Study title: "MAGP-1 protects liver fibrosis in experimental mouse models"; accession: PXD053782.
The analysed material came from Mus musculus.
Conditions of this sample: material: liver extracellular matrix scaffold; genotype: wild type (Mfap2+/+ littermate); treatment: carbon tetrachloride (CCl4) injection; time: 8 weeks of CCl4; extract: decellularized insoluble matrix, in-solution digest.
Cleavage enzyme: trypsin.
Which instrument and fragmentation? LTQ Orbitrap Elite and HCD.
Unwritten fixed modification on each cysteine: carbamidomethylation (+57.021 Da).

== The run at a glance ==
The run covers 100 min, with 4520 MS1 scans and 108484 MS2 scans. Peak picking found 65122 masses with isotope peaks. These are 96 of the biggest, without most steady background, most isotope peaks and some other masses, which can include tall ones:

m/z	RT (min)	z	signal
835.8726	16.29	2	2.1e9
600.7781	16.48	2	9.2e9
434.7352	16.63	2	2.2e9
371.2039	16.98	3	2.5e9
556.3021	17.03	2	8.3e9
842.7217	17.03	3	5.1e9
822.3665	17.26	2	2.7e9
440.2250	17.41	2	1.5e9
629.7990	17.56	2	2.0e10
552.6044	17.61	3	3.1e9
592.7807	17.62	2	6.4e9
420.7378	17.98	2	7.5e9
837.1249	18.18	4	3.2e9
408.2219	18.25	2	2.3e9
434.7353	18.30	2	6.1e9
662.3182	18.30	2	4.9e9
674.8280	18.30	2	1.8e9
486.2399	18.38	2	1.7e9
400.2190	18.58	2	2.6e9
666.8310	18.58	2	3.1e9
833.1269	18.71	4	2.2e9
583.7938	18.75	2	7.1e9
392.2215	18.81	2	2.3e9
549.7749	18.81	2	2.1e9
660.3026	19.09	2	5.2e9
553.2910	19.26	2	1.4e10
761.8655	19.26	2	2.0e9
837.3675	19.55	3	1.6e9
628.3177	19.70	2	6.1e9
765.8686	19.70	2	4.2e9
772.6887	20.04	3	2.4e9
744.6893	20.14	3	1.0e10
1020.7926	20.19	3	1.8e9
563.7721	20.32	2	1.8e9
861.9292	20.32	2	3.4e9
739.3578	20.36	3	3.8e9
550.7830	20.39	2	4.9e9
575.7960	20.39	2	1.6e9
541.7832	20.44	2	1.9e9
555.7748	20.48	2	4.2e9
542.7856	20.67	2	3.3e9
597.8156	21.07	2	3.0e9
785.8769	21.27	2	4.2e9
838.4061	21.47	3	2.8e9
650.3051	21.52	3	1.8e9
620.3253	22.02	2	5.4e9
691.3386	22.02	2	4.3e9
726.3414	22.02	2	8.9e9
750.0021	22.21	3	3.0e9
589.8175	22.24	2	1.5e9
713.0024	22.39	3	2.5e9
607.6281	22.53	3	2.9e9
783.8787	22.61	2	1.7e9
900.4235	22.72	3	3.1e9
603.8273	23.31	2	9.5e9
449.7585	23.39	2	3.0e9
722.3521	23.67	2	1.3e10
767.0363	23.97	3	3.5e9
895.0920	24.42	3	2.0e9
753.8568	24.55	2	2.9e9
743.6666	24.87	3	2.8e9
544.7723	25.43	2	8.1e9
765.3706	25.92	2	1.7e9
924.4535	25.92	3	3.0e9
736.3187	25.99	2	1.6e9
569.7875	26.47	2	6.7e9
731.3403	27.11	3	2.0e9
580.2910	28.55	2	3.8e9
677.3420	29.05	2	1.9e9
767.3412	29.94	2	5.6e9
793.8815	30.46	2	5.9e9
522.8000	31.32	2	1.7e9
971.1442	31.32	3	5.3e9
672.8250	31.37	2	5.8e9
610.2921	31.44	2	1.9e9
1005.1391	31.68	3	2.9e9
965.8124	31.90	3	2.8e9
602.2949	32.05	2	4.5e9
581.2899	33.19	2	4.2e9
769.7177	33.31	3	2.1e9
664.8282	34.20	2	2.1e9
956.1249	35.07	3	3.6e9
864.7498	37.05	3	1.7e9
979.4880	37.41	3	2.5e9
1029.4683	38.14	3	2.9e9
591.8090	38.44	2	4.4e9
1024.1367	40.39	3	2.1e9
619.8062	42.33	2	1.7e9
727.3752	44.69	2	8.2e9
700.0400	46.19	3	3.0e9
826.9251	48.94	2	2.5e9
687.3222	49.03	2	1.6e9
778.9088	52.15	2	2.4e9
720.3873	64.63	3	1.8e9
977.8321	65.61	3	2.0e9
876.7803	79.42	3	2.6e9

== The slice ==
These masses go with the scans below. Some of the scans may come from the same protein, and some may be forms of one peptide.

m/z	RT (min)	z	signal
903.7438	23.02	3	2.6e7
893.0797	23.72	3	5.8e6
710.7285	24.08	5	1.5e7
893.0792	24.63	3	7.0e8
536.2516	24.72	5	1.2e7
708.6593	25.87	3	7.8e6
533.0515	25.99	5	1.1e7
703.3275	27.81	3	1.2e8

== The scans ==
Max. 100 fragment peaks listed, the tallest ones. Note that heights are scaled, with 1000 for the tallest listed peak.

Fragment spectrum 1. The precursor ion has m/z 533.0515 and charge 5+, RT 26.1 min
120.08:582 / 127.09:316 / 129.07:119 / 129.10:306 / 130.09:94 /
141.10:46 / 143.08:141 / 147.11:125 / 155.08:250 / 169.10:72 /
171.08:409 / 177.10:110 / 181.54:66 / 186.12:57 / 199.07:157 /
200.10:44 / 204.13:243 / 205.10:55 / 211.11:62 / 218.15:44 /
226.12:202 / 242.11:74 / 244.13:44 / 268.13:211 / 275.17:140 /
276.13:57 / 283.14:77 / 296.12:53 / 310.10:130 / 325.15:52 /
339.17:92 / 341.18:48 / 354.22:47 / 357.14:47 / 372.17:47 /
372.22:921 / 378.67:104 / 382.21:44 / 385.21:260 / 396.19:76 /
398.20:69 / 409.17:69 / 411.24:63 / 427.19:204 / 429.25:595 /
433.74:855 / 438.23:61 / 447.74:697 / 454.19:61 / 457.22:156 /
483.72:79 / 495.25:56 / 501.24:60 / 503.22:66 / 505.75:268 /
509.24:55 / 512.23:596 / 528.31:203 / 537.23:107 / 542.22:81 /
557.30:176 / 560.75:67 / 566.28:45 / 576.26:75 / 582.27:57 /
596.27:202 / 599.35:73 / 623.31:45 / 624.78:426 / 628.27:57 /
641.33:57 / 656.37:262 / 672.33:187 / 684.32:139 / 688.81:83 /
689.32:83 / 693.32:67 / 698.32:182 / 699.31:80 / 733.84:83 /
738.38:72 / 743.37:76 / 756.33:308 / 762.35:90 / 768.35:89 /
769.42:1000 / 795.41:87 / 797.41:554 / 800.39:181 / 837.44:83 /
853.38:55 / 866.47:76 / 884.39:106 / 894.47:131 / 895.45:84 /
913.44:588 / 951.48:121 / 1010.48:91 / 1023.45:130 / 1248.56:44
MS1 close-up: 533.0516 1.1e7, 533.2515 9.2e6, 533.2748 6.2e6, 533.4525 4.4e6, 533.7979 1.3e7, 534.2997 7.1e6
Assignments:
147.11  y1 +K
218.15  y2 +A
275.17  y3 +G
372.22  y4 +P
557.30  y6 +GQ
672.33  y7 +D
743.37  y8 +A
800.39  y9 +G
913.44  y10 +P[+15.9949]
457.22  y10^2+
1010.48  y11 +P
505.75  y11^2+
129.07  b2 +GA
242.11  b3 +P[+15.9949]
756.33  b8
378.67  b8^2+
884.39  b10 +AG
576.26  b13^2+ +PP[+15.9949]G
1248.56  b14 +P
624.78  b14^2+
688.81  b16^2+ +AG
762.35  b17^2+ +F
129.10  y1-H2O
130.09  y1-NH3
354.22  y4-H2O
226.12  internal AGP
268.13  internal GPP[+15.9949]
276.13  internal AGF
283.14  internal GQP
325.15  internal GPP[+15.9949]G
339.17  internal AGPP[+15.9949]
357.14  internal AP[+15.9949]GD
396.19  internal P[+15.9949]GPAG
454.19  internal PP[+15.9949]GAD
501.24  internal PAGFAG
542.22  internal P[+15.9949]GADGQ
628.27  internal P[+15.9949]GDRGE
120.08  imm(F)
689.32  b16^2+ isotope
Sequences that fit:
* GAP[+15.9949]GDRGEAGPP[+15.9949]GPAGFAGPP[+15.9949]GADGQPGAK (0.55)
* another sequence or form (0.45)
From: Collagen alpha-1(I) chain (Col1a1, P11087), if the peptide is right

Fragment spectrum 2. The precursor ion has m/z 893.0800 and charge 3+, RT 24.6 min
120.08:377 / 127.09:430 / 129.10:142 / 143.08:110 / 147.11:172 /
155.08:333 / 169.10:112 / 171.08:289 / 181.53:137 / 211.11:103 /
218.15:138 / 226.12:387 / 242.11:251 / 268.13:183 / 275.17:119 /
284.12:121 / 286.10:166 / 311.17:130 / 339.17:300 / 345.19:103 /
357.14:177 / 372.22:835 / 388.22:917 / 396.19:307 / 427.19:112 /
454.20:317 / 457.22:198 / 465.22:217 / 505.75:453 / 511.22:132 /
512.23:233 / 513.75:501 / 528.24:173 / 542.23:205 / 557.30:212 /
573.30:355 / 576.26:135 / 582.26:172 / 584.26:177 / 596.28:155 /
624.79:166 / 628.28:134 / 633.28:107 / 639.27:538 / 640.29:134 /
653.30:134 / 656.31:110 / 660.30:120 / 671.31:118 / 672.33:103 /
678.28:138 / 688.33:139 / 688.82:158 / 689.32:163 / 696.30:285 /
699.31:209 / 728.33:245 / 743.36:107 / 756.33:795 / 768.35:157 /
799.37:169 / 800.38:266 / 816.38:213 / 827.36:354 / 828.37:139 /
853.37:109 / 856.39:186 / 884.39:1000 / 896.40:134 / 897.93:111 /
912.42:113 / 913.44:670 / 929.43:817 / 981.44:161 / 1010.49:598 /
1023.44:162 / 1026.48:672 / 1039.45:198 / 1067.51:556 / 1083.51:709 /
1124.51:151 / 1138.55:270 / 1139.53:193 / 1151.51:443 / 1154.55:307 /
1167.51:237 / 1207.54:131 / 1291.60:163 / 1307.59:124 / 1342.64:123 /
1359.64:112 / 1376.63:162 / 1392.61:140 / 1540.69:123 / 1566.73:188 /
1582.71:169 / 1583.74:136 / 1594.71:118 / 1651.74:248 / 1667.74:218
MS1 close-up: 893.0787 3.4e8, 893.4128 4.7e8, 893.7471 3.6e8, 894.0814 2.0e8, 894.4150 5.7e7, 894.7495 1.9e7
Assignments:
147.11  y1 +K
218.15  y2 +A
275.17  y3 +G
388.22  y4 +P[+15.9949]
573.30  y6 +GQ
688.33  y7 +D
816.38  y9 +GA
929.43  y10 +P[+15.9949]
465.22  y10^2+
1026.48  y11 +P
513.75  y11^2+
1083.51  y12 +G
1154.55  y13 +A
1583.74  y18
242.11  b3 +GAP[+15.9949]
756.33  b8
827.36  b9 +A
884.39  b10 +G
981.44  b11 +P
1151.51  b13 +P[+15.9949]G
576.26  b13^2+
624.79  b14^2+ +P
660.30  b15^2+ +A
1376.63  b16 +G
688.82  b16^2+
1594.71  b18 +FA
1651.74  b19 +G
129.10  y1-H2O
671.31  y7-NH3
912.42  y10-NH3
1566.73  y18-NH3
728.33  a8
799.37  a9
856.39  a10
127.09  internal GP-CO
143.08  internal P[+15.9949]G-CO
155.08  internal GP
169.10  internal PA
171.08  internal P[+15.9949]G
211.11  internal PP[+15.9949]
226.12  internal AGP
268.13  internal GPP[+15.9949]
286.10  internal P[+15.9949]GD
339.17  internal AGPP[+15.9949]
357.14  internal AP[+15.9949]GD
396.19  internal P[+15.9949]GPAG
454.20  internal PP[+15.9949]GAD
511.22  internal PP[+15.9949]GADG
120.08  imm(F)
689.32  b16^2+ isotope
Sequences that fit:
* GAP[+15.9949]GDRGEAGPP[+15.9949]GPAGFAGPP[+15.9949]GADGQP[+15.9949]GAK (0.65)
* GAP[+15.9949]GDRGEAGPP[+15.9949]GPAGFAGP[+15.9949]PGADGQP[+15.9949]GAK (0.05)
* another sequence or form (0.30)
The fragments leave the site open.
From: Collagen alpha-1(I) chain (Col1a1, P11087), if the peptide is right

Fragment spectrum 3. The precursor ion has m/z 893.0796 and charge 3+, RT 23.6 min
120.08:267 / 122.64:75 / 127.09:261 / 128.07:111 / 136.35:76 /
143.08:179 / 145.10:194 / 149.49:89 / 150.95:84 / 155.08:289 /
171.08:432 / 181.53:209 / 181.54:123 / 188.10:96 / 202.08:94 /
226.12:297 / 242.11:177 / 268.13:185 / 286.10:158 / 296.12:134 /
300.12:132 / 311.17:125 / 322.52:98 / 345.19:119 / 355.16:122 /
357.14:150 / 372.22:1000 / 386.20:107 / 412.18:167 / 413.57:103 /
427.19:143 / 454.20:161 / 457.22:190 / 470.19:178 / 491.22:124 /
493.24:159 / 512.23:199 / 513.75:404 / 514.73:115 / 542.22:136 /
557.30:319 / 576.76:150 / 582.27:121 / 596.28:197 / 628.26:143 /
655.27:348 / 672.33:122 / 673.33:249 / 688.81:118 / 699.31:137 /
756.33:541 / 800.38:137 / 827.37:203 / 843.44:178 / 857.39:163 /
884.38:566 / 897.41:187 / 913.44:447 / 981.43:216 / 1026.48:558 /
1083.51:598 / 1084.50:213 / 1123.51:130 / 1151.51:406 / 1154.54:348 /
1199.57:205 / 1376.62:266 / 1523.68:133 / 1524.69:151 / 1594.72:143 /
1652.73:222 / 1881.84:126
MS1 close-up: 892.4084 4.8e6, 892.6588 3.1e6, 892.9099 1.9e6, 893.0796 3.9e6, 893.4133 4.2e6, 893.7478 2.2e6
Assignments:
372.22  y4
557.30  y6 +GQ
672.33  y7 +D
800.38  y9 +GA
913.44  y10 +P[+15.9949]
457.22  y10^2+
1026.48  y11 +P[+15.9949]
513.75  y11^2+
1083.51  y12 +G
1154.54  y13 +A
897.41  y20^2+
242.11  b3 +GAP[+15.9949]
756.33  b8
827.37  b9 +A
884.38  b10 +G
981.43  b11 +P
491.22  b11^2+
1151.51  b13 +P[+15.9949]G
1376.62  b16 +PAG
688.81  b16^2+
1523.68  b17 +F
1594.72  b18 +A
1123.51  y25-H2O^2+
127.09  internal GP-CO
143.08  internal P[+15.9949]G-CO
155.08  internal GP
171.08  internal P[+15.9949]G
226.12  internal QP
268.13  internal GPP[+15.9949]
286.10  internal P[+15.9949]GD
355.16  internal EAGP
357.14  internal AP[+15.9949]GD
470.19  internal P[+15.9949]P[+15.9949]GAD
493.24  internal PP[+15.9949]GPAG
542.22  internal P[+15.9949]GADGQ
628.26  internal P[+15.9949]GDRGE
120.08  imm(F)
1524.69  b17 isotope
Sequences that fit:
* GAP[+15.9949]GDRGEAGPP[+15.9949]GPAGFAGP[+15.9949]P[+15.9949]GADGQPGAK (0.65)
* another sequence or form (0.35)
From: Collagen alpha-1(I) chain (Col1a1, P11087), if the peptide is right

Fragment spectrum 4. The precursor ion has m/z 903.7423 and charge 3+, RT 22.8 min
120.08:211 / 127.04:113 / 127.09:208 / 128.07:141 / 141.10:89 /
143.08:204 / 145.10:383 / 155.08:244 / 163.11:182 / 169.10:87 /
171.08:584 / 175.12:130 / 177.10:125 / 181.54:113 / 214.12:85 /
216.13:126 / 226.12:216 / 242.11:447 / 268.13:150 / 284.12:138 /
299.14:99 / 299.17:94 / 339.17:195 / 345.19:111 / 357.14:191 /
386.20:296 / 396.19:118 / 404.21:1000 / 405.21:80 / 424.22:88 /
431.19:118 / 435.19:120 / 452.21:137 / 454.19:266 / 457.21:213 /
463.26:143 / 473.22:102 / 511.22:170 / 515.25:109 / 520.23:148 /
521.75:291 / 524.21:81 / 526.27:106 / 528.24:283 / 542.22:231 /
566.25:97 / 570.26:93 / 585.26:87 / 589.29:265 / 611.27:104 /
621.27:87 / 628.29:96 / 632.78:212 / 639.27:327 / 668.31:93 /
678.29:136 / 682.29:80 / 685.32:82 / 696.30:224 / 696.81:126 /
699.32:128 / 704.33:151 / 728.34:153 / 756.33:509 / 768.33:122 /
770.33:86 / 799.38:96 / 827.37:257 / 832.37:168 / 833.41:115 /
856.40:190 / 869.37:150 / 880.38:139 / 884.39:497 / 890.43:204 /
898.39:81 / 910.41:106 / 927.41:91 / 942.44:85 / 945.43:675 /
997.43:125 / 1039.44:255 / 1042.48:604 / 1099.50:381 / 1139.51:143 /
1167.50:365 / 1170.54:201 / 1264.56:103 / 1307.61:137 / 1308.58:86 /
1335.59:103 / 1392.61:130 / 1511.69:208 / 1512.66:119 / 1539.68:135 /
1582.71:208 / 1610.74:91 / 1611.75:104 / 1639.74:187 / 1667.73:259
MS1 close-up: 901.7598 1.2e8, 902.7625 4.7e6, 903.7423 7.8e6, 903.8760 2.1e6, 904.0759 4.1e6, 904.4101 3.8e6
Assignments:
1042.48  y11
521.75  y11^2+
1099.50  y12 +G
1170.54  y13 +A
242.11  b3 +GAP[+15.9949]
299.14  b4 +G
570.26  b6 +DR
756.33  b8 +GE
827.37  b9 +A
884.39  b10 +G
997.43  b11 +P[+15.9949]
1167.50  b13 +P[+15.9949]G
1264.56  b14 +P
632.78  b14^2+
1335.59  b15 +A
1392.61  b16 +G
696.81  b16^2+
1539.68  b17 +F
1667.73  b19 +AG
1582.71  y18-NH3
214.12  a3
728.34  a8
1139.51  a13
1511.69  a17
1639.74  a19
226.12  internal GPA
268.13  internal P[+15.9949]GP
284.12  internal GP[+15.9949]P[+15.9949]
339.17  internal P[+15.9949]GPA
357.14  internal AP[+15.9949]GD
396.19  internal P[+15.9949]GPAG
452.21  internal P[+15.9949]P[+15.9949]GPA
542.22  internal P[+15.9949]GADGQ
120.08  imm(F)
Sequences that fit:
* GAP[+15.9949]GDRGEAGP[+15.9949]P[+15.9949]GPAGFAGP[+15.9949]P[+15.9949]GADGQP[+15.9949]GAK (0.35)
* another sequence or form (0.65)
From: Collagen alpha-1(I) chain (Col1a1, P11087), if the peptide is right

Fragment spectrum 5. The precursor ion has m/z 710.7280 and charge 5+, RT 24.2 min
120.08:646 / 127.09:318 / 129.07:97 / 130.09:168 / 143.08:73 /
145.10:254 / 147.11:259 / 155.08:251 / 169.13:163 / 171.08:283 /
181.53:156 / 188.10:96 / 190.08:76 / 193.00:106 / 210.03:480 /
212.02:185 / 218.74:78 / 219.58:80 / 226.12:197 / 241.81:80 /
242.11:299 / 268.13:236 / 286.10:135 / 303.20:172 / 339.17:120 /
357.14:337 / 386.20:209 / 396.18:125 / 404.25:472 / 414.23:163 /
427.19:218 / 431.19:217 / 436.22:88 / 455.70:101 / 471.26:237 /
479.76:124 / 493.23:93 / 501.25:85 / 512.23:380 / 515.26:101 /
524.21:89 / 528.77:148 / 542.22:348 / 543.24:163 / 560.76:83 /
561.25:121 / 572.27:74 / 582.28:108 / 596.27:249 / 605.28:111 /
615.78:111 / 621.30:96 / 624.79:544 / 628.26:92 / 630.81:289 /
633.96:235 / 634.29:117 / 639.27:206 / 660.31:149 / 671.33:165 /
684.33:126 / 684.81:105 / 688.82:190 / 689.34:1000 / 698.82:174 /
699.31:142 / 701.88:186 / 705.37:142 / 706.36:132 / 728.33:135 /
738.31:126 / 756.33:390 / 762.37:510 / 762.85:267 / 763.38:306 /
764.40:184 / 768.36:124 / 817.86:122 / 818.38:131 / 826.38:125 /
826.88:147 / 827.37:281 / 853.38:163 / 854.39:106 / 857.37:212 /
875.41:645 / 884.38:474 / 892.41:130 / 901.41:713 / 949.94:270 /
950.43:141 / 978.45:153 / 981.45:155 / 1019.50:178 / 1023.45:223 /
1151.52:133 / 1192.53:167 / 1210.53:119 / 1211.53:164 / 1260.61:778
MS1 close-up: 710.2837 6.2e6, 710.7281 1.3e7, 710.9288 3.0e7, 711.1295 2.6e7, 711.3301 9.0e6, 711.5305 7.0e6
Assignments:
147.11  y1 +K
303.20  y3 +GV
404.25  y4 +T
689.34  y7 +P[+15.9949]GD
818.38  y8 +E
875.41  y9 +G
949.94  y20^2+
978.45  y21^2+ +G
129.07  b2 +GA
242.11  b3 +P[+15.9949]
756.33  b8
827.37  b9 +A
884.38  b10 +G
981.45  b11 +P
1151.52  b13 +P[+15.9949]G
624.79  b14^2+ +P
660.31  b15^2+ +A
688.82  b16^2+ +G
826.38  b19^2+ +FAG
892.41  b30^3+
130.09  y1-NH3
671.33  y7-H2O
528.77  y11-H2O^2+
738.31  b8-H2O
615.78  b14-H2O^2+
817.86  b19-NH3^2+
728.33  a8
226.12  internal AGP
268.13  internal GPP[+15.9949]
286.10  internal P[+15.9949]GD
339.17  internal AGPP[+15.9949]
357.14  internal AP[+15.9949]GD
386.20  internal AKGE
436.22  internal PP[+15.9949]GPA
542.22  internal P[+15.9949]GADGQ
543.24  internal P[+15.9949]GDTGV
120.08  imm(F)
826.88  b19^2+ isotope
Sequences that fit:
* GAP[+15.9949]GDRGEAGPP[+15.9949]GPAGFAGP[+15.9949]P[+15.9949]GADGQP[+15.9949]GAKGEP[+15.9949]GDTGVK (0.35)
* another sequence or form (0.65)
From: Collagen alpha-1(I) chain (Col1a1, P11087), if the peptide is right

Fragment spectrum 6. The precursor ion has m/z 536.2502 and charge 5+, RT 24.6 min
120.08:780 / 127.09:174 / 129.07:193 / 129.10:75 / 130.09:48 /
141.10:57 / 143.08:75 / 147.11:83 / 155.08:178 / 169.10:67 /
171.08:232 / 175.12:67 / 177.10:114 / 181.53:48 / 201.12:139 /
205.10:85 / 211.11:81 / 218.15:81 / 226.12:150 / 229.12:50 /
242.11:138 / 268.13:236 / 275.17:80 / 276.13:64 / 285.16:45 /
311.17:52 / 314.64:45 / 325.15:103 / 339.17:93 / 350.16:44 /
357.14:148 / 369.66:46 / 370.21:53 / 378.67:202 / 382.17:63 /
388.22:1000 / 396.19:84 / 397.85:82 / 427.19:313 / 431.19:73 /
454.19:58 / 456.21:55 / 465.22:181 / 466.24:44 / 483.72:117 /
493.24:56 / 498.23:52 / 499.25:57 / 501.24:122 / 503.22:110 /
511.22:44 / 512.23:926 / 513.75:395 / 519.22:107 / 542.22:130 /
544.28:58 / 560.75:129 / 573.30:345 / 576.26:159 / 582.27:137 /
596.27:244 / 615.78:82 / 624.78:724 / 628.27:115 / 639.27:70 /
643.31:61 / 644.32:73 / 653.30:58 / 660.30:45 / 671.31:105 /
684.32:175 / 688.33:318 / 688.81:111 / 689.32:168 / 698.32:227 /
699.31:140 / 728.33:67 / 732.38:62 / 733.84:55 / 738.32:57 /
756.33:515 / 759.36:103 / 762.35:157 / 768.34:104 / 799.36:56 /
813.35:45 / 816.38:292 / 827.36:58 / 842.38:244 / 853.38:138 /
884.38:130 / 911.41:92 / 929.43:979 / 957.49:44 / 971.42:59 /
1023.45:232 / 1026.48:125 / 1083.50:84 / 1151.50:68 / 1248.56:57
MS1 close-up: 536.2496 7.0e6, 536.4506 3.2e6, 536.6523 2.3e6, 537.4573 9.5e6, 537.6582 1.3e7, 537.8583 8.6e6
Assignments:
147.11  y1 +K
218.15  y2 +A
275.17  y3 +G
388.22  y4 +P[+15.9949]
573.30  y6 +GQ
688.33  y7 +D
759.36  y8 +A
816.38  y9 +G
929.43  y10 +P[+15.9949]
465.22  y10^2+
1026.48  y11 +P
513.75  y11^2+
1083.50  y12 +G
129.07  b2 +GA
242.11  b3 +P[+15.9949]
756.33  b8
378.67  b8^2+
827.36  b9 +A
884.38  b10 +G
1151.50  b13 +PP[+15.9949]G
576.26  b13^2+
1248.56  b14 +P
624.78  b14^2+
660.30  b15^2+ +A
688.81  b16^2+ +G
762.35  b17^2+ +F
129.10  y1-H2O
130.09  y1-NH3
201.12  y2-NH3
370.21  y4-H2O
499.25  y5-NH3
799.36  y9-NH3
911.41  y10-H2O
456.21  y10-H2O^2+
369.66  b8-H2O^2+
615.78  b14-H2O^2+
728.33  a8
127.09  internal GP-CO
141.10  internal PA-CO
143.08  internal P[+15.9949]G-CO
155.08  internal GP
169.10  internal PA
171.08  internal P[+15.9949]G
177.10  internal GF-CO
205.10  internal GF
211.11  internal PP[+15.9949]
226.12  internal AGP
268.13  internal GPP[+15.9949]
276.13  internal AGF
325.15  internal GPP[+15.9949]G
339.17  internal AGPP[+15.9949]
357.14  internal AP[+15.9949]GD
396.19  internal P[+15.9949]GPAG
454.19  internal PP[+15.9949]GAD
493.24  internal PP[+15.9949]GPAG
501.24  internal PAGFAG
542.22  internal P[+15.9949]GADGQ
628.27  internal P[+15.9949]GDRGE
120.08  imm(F)
689.32  b16^2+ isotope
Sequences that fit:
* GAP[+15.9949]GDRGEAGPP[+15.9949]GPAGFAGPP[+15.9949]GADGQP[+15.9949]GAK (0.65)
* another sequence or form (0.35)
From: Collagen alpha-1(I) chain (Col1a1, P11087), if the peptide is right

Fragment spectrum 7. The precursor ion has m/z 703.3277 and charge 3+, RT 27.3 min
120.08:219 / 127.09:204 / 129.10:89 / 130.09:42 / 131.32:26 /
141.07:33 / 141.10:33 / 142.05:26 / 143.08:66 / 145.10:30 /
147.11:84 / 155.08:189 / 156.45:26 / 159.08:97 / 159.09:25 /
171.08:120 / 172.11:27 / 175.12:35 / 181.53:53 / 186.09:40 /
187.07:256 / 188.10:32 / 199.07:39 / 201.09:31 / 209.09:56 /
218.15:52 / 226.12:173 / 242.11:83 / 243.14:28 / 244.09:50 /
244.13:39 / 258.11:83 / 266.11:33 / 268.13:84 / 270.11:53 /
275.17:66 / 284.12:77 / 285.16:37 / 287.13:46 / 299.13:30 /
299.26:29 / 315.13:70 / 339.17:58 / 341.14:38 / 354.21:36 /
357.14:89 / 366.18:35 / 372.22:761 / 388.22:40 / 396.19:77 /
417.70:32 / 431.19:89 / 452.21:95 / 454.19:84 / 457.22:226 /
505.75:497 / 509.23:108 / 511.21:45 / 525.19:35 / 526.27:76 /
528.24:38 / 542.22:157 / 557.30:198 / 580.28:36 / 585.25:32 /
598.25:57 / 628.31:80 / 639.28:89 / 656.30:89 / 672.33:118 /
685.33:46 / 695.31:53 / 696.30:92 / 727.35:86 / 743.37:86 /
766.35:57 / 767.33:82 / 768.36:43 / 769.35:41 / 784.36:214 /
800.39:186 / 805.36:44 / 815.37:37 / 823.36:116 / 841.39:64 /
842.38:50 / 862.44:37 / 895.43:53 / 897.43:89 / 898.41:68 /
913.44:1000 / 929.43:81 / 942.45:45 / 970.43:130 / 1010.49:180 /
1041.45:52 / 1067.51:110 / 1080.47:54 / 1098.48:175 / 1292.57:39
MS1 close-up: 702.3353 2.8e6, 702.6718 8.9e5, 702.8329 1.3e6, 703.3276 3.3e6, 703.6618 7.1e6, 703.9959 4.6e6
Assignments:
147.11  y1 +K
218.15  y2 +A
275.17  y3 +G
372.22  y4 +P
557.30  y6 +GQ
672.33  y7 +D
743.37  y8 +A
800.39  y9 +G
913.44  y10 +P[+15.9949]
457.22  y10^2+
1010.49  y11 +P
505.75  y11^2+
1067.51  y12 +G
897.43  y20^2+
187.07  b2 +GE
258.11  b3 +A
315.13  b4 +G
598.25  b7 +P[+15.9949]P[+15.9949]G
695.31  b8 +P
823.36  b10 +AG
970.43  b11 +F
1041.45  b12 +A
1098.48  b13 +G
129.10  y1-H2O
130.09  y1-NH3
354.21  y4-H2O
895.43  y10-H2O
805.36  b10-H2O
1080.47  b13-H2O
159.08  a2
287.13  a4
127.09  internal GP-CO
143.08  internal GP[+15.9949]-CO
155.08  internal GP
171.08  internal GP[+15.9949]
186.09  internal GQ
201.09  internal EA
226.12  internal QP
242.11  internal AGP[+15.9949]
244.09  internal GAD
268.13  internal P[+15.9949]GP
284.12  internal GP[+15.9949]P[+15.9949]
339.17  internal P[+15.9949]GPA
341.14  internal GP[+15.9949]P[+15.9949]G
357.14  internal P[+15.9949]GAD
396.19  internal P[+15.9949]GPAG
452.21  internal P[+15.9949]P[+15.9949]GPA
454.19  internal PP[+15.9949]GAD
509.23  internal P[+15.9949]P[+15.9949]GPAG
511.21  internal PP[+15.9949]GADG
542.22  internal P[+15.9949]GADGQ
120.08  imm(F)
Sequences that fit:
* GEAGP[+15.9949]P[+15.9949]GPAGFAGPP[+15.9949]GADGQPGAK (0.65)
* GEAGPP[+15.9949]GP[+15.9949]AGFAGPP[+15.9949]GADGQPGAK (0.05)
* another sequence or form (0.30)
The fragments leave the site open.
From: Collagen alpha-1(I) chain (Col1a1, P11087), if the peptide is right

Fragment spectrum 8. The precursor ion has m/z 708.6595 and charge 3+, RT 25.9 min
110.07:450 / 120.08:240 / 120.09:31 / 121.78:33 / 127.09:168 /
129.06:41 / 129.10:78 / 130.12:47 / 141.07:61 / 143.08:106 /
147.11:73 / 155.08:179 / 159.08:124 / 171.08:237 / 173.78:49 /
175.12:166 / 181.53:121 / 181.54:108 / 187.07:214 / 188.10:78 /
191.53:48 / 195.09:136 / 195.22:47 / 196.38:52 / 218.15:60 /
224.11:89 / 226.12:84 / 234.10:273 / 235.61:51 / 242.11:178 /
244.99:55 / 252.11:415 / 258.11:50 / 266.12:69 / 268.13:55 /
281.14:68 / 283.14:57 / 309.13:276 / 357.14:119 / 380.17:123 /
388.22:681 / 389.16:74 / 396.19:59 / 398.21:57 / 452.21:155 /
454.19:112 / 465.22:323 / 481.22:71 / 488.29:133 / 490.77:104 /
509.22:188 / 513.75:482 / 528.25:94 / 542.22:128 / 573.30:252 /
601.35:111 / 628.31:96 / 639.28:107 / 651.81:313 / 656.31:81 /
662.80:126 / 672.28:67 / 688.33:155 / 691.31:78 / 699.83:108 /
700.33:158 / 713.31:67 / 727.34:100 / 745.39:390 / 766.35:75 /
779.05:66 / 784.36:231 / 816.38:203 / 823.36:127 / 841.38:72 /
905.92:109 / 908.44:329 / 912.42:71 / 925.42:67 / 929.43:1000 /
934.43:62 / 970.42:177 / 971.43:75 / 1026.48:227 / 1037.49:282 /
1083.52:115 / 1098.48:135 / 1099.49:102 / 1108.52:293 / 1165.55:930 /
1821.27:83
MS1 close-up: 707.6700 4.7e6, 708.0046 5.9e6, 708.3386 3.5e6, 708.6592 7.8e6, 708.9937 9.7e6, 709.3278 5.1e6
Assignments:
147.11  y1 +K
218.15  y2 +A
388.22  y4 +P[+15.9949]G
573.30  y6 +GQ
688.33  y7 +D
816.38  y9 +GA
929.43  y10 +P[+15.9949]
465.22  y10^2+
1026.48  y11 +P
513.75  y11^2+
1083.52  y12 +G
187.07  b2 +GE
258.11  b3 +A
823.36  b10
970.42  b11 +F
1098.48  b13 +AG
129.10  y1-H2O
912.42  y10-NH3
925.42  y21-NH3^2+
159.08  a2
226.12  internal GPA
242.11  internal AGP[+15.9949]
268.13  internal P[+15.9949]GP
283.14  internal GPAG
357.14  internal P[+15.9949]GAD
452.21  internal P[+15.9949]P[+15.9949]GPA
454.19  internal PP[+15.9949]GAD
542.22  internal P[+15.9949]GADGQ
120.08  imm(F)
Sequences that fit:
* GEAGP[+15.9949]P[+15.9949]GPAGFAGPP[+15.9949]GADGQP[+15.9949]GAK (0.35)
* GEAGPP[+15.9949]GP[+15.9949]AGFAGPP[+15.9949]GADGQP[+15.9949]GAK (0.35)
* another sequence or form (0.30)
The fragments leave the site open.
From: Collagen alpha-1(I) chain (Col1a1, P11087), if the peptide is right

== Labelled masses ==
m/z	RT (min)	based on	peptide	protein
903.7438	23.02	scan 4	GAP[+15.9949]GDRGEAGP[+15.9949]P[+15.9949]GPAGFAGP[+15.9949]P[+15.9949]GADGQP[+15.9949]GAK (only a guess)	Col1a1, if the peptide is right
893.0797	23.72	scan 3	GAP[+15.9949]GDRGEAGPP[+15.9949]GPAGFAGP[+15.9949]P[+15.9949]GADGQPGAK (uncertain)	Col1a1, if the peptide is right
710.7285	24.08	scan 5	GAP[+15.9949]GDRGEAGPP[+15.9949]GPAGFAGP[+15.9949]P[+15.9949]GADGQP[+15.9949]GAKGEP[+15.9949]GDTGVK (only a guess)	Col1a1, if the peptide is right
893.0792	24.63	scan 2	GAP[+15.9949]GDRGEAGPP[+15.9949]GPAGFAGPP[+15.9949]GADGQP[+15.9949]GAK (uncertain)	Col1a1, if the peptide is right
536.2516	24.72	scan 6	GAP[+15.9949]GDRGEAGPP[+15.9949]GPAGFAGPP[+15.9949]GADGQP[+15.9949]GAK (uncertain)	Col1a1, if the peptide is right
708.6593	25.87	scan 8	GEAGP[+15.9949]P[+15.9949]GPAGFAGPP[+15.9949]GADGQP[+15.9949]GAK (only a guess)	Col1a1, if the peptide is right
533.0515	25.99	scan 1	GAP[+15.9949]GDRGEAGPP[+15.9949]GPAGFAGPP[+15.9949]GADGQPGAK (uncertain)	Col1a1, if the peptide is right
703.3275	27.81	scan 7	GEAGP[+15.9949]P[+15.9949]GPAGFAGPP[+15.9949]GADGQPGAK (uncertain)	Col1a1, if the peptide is right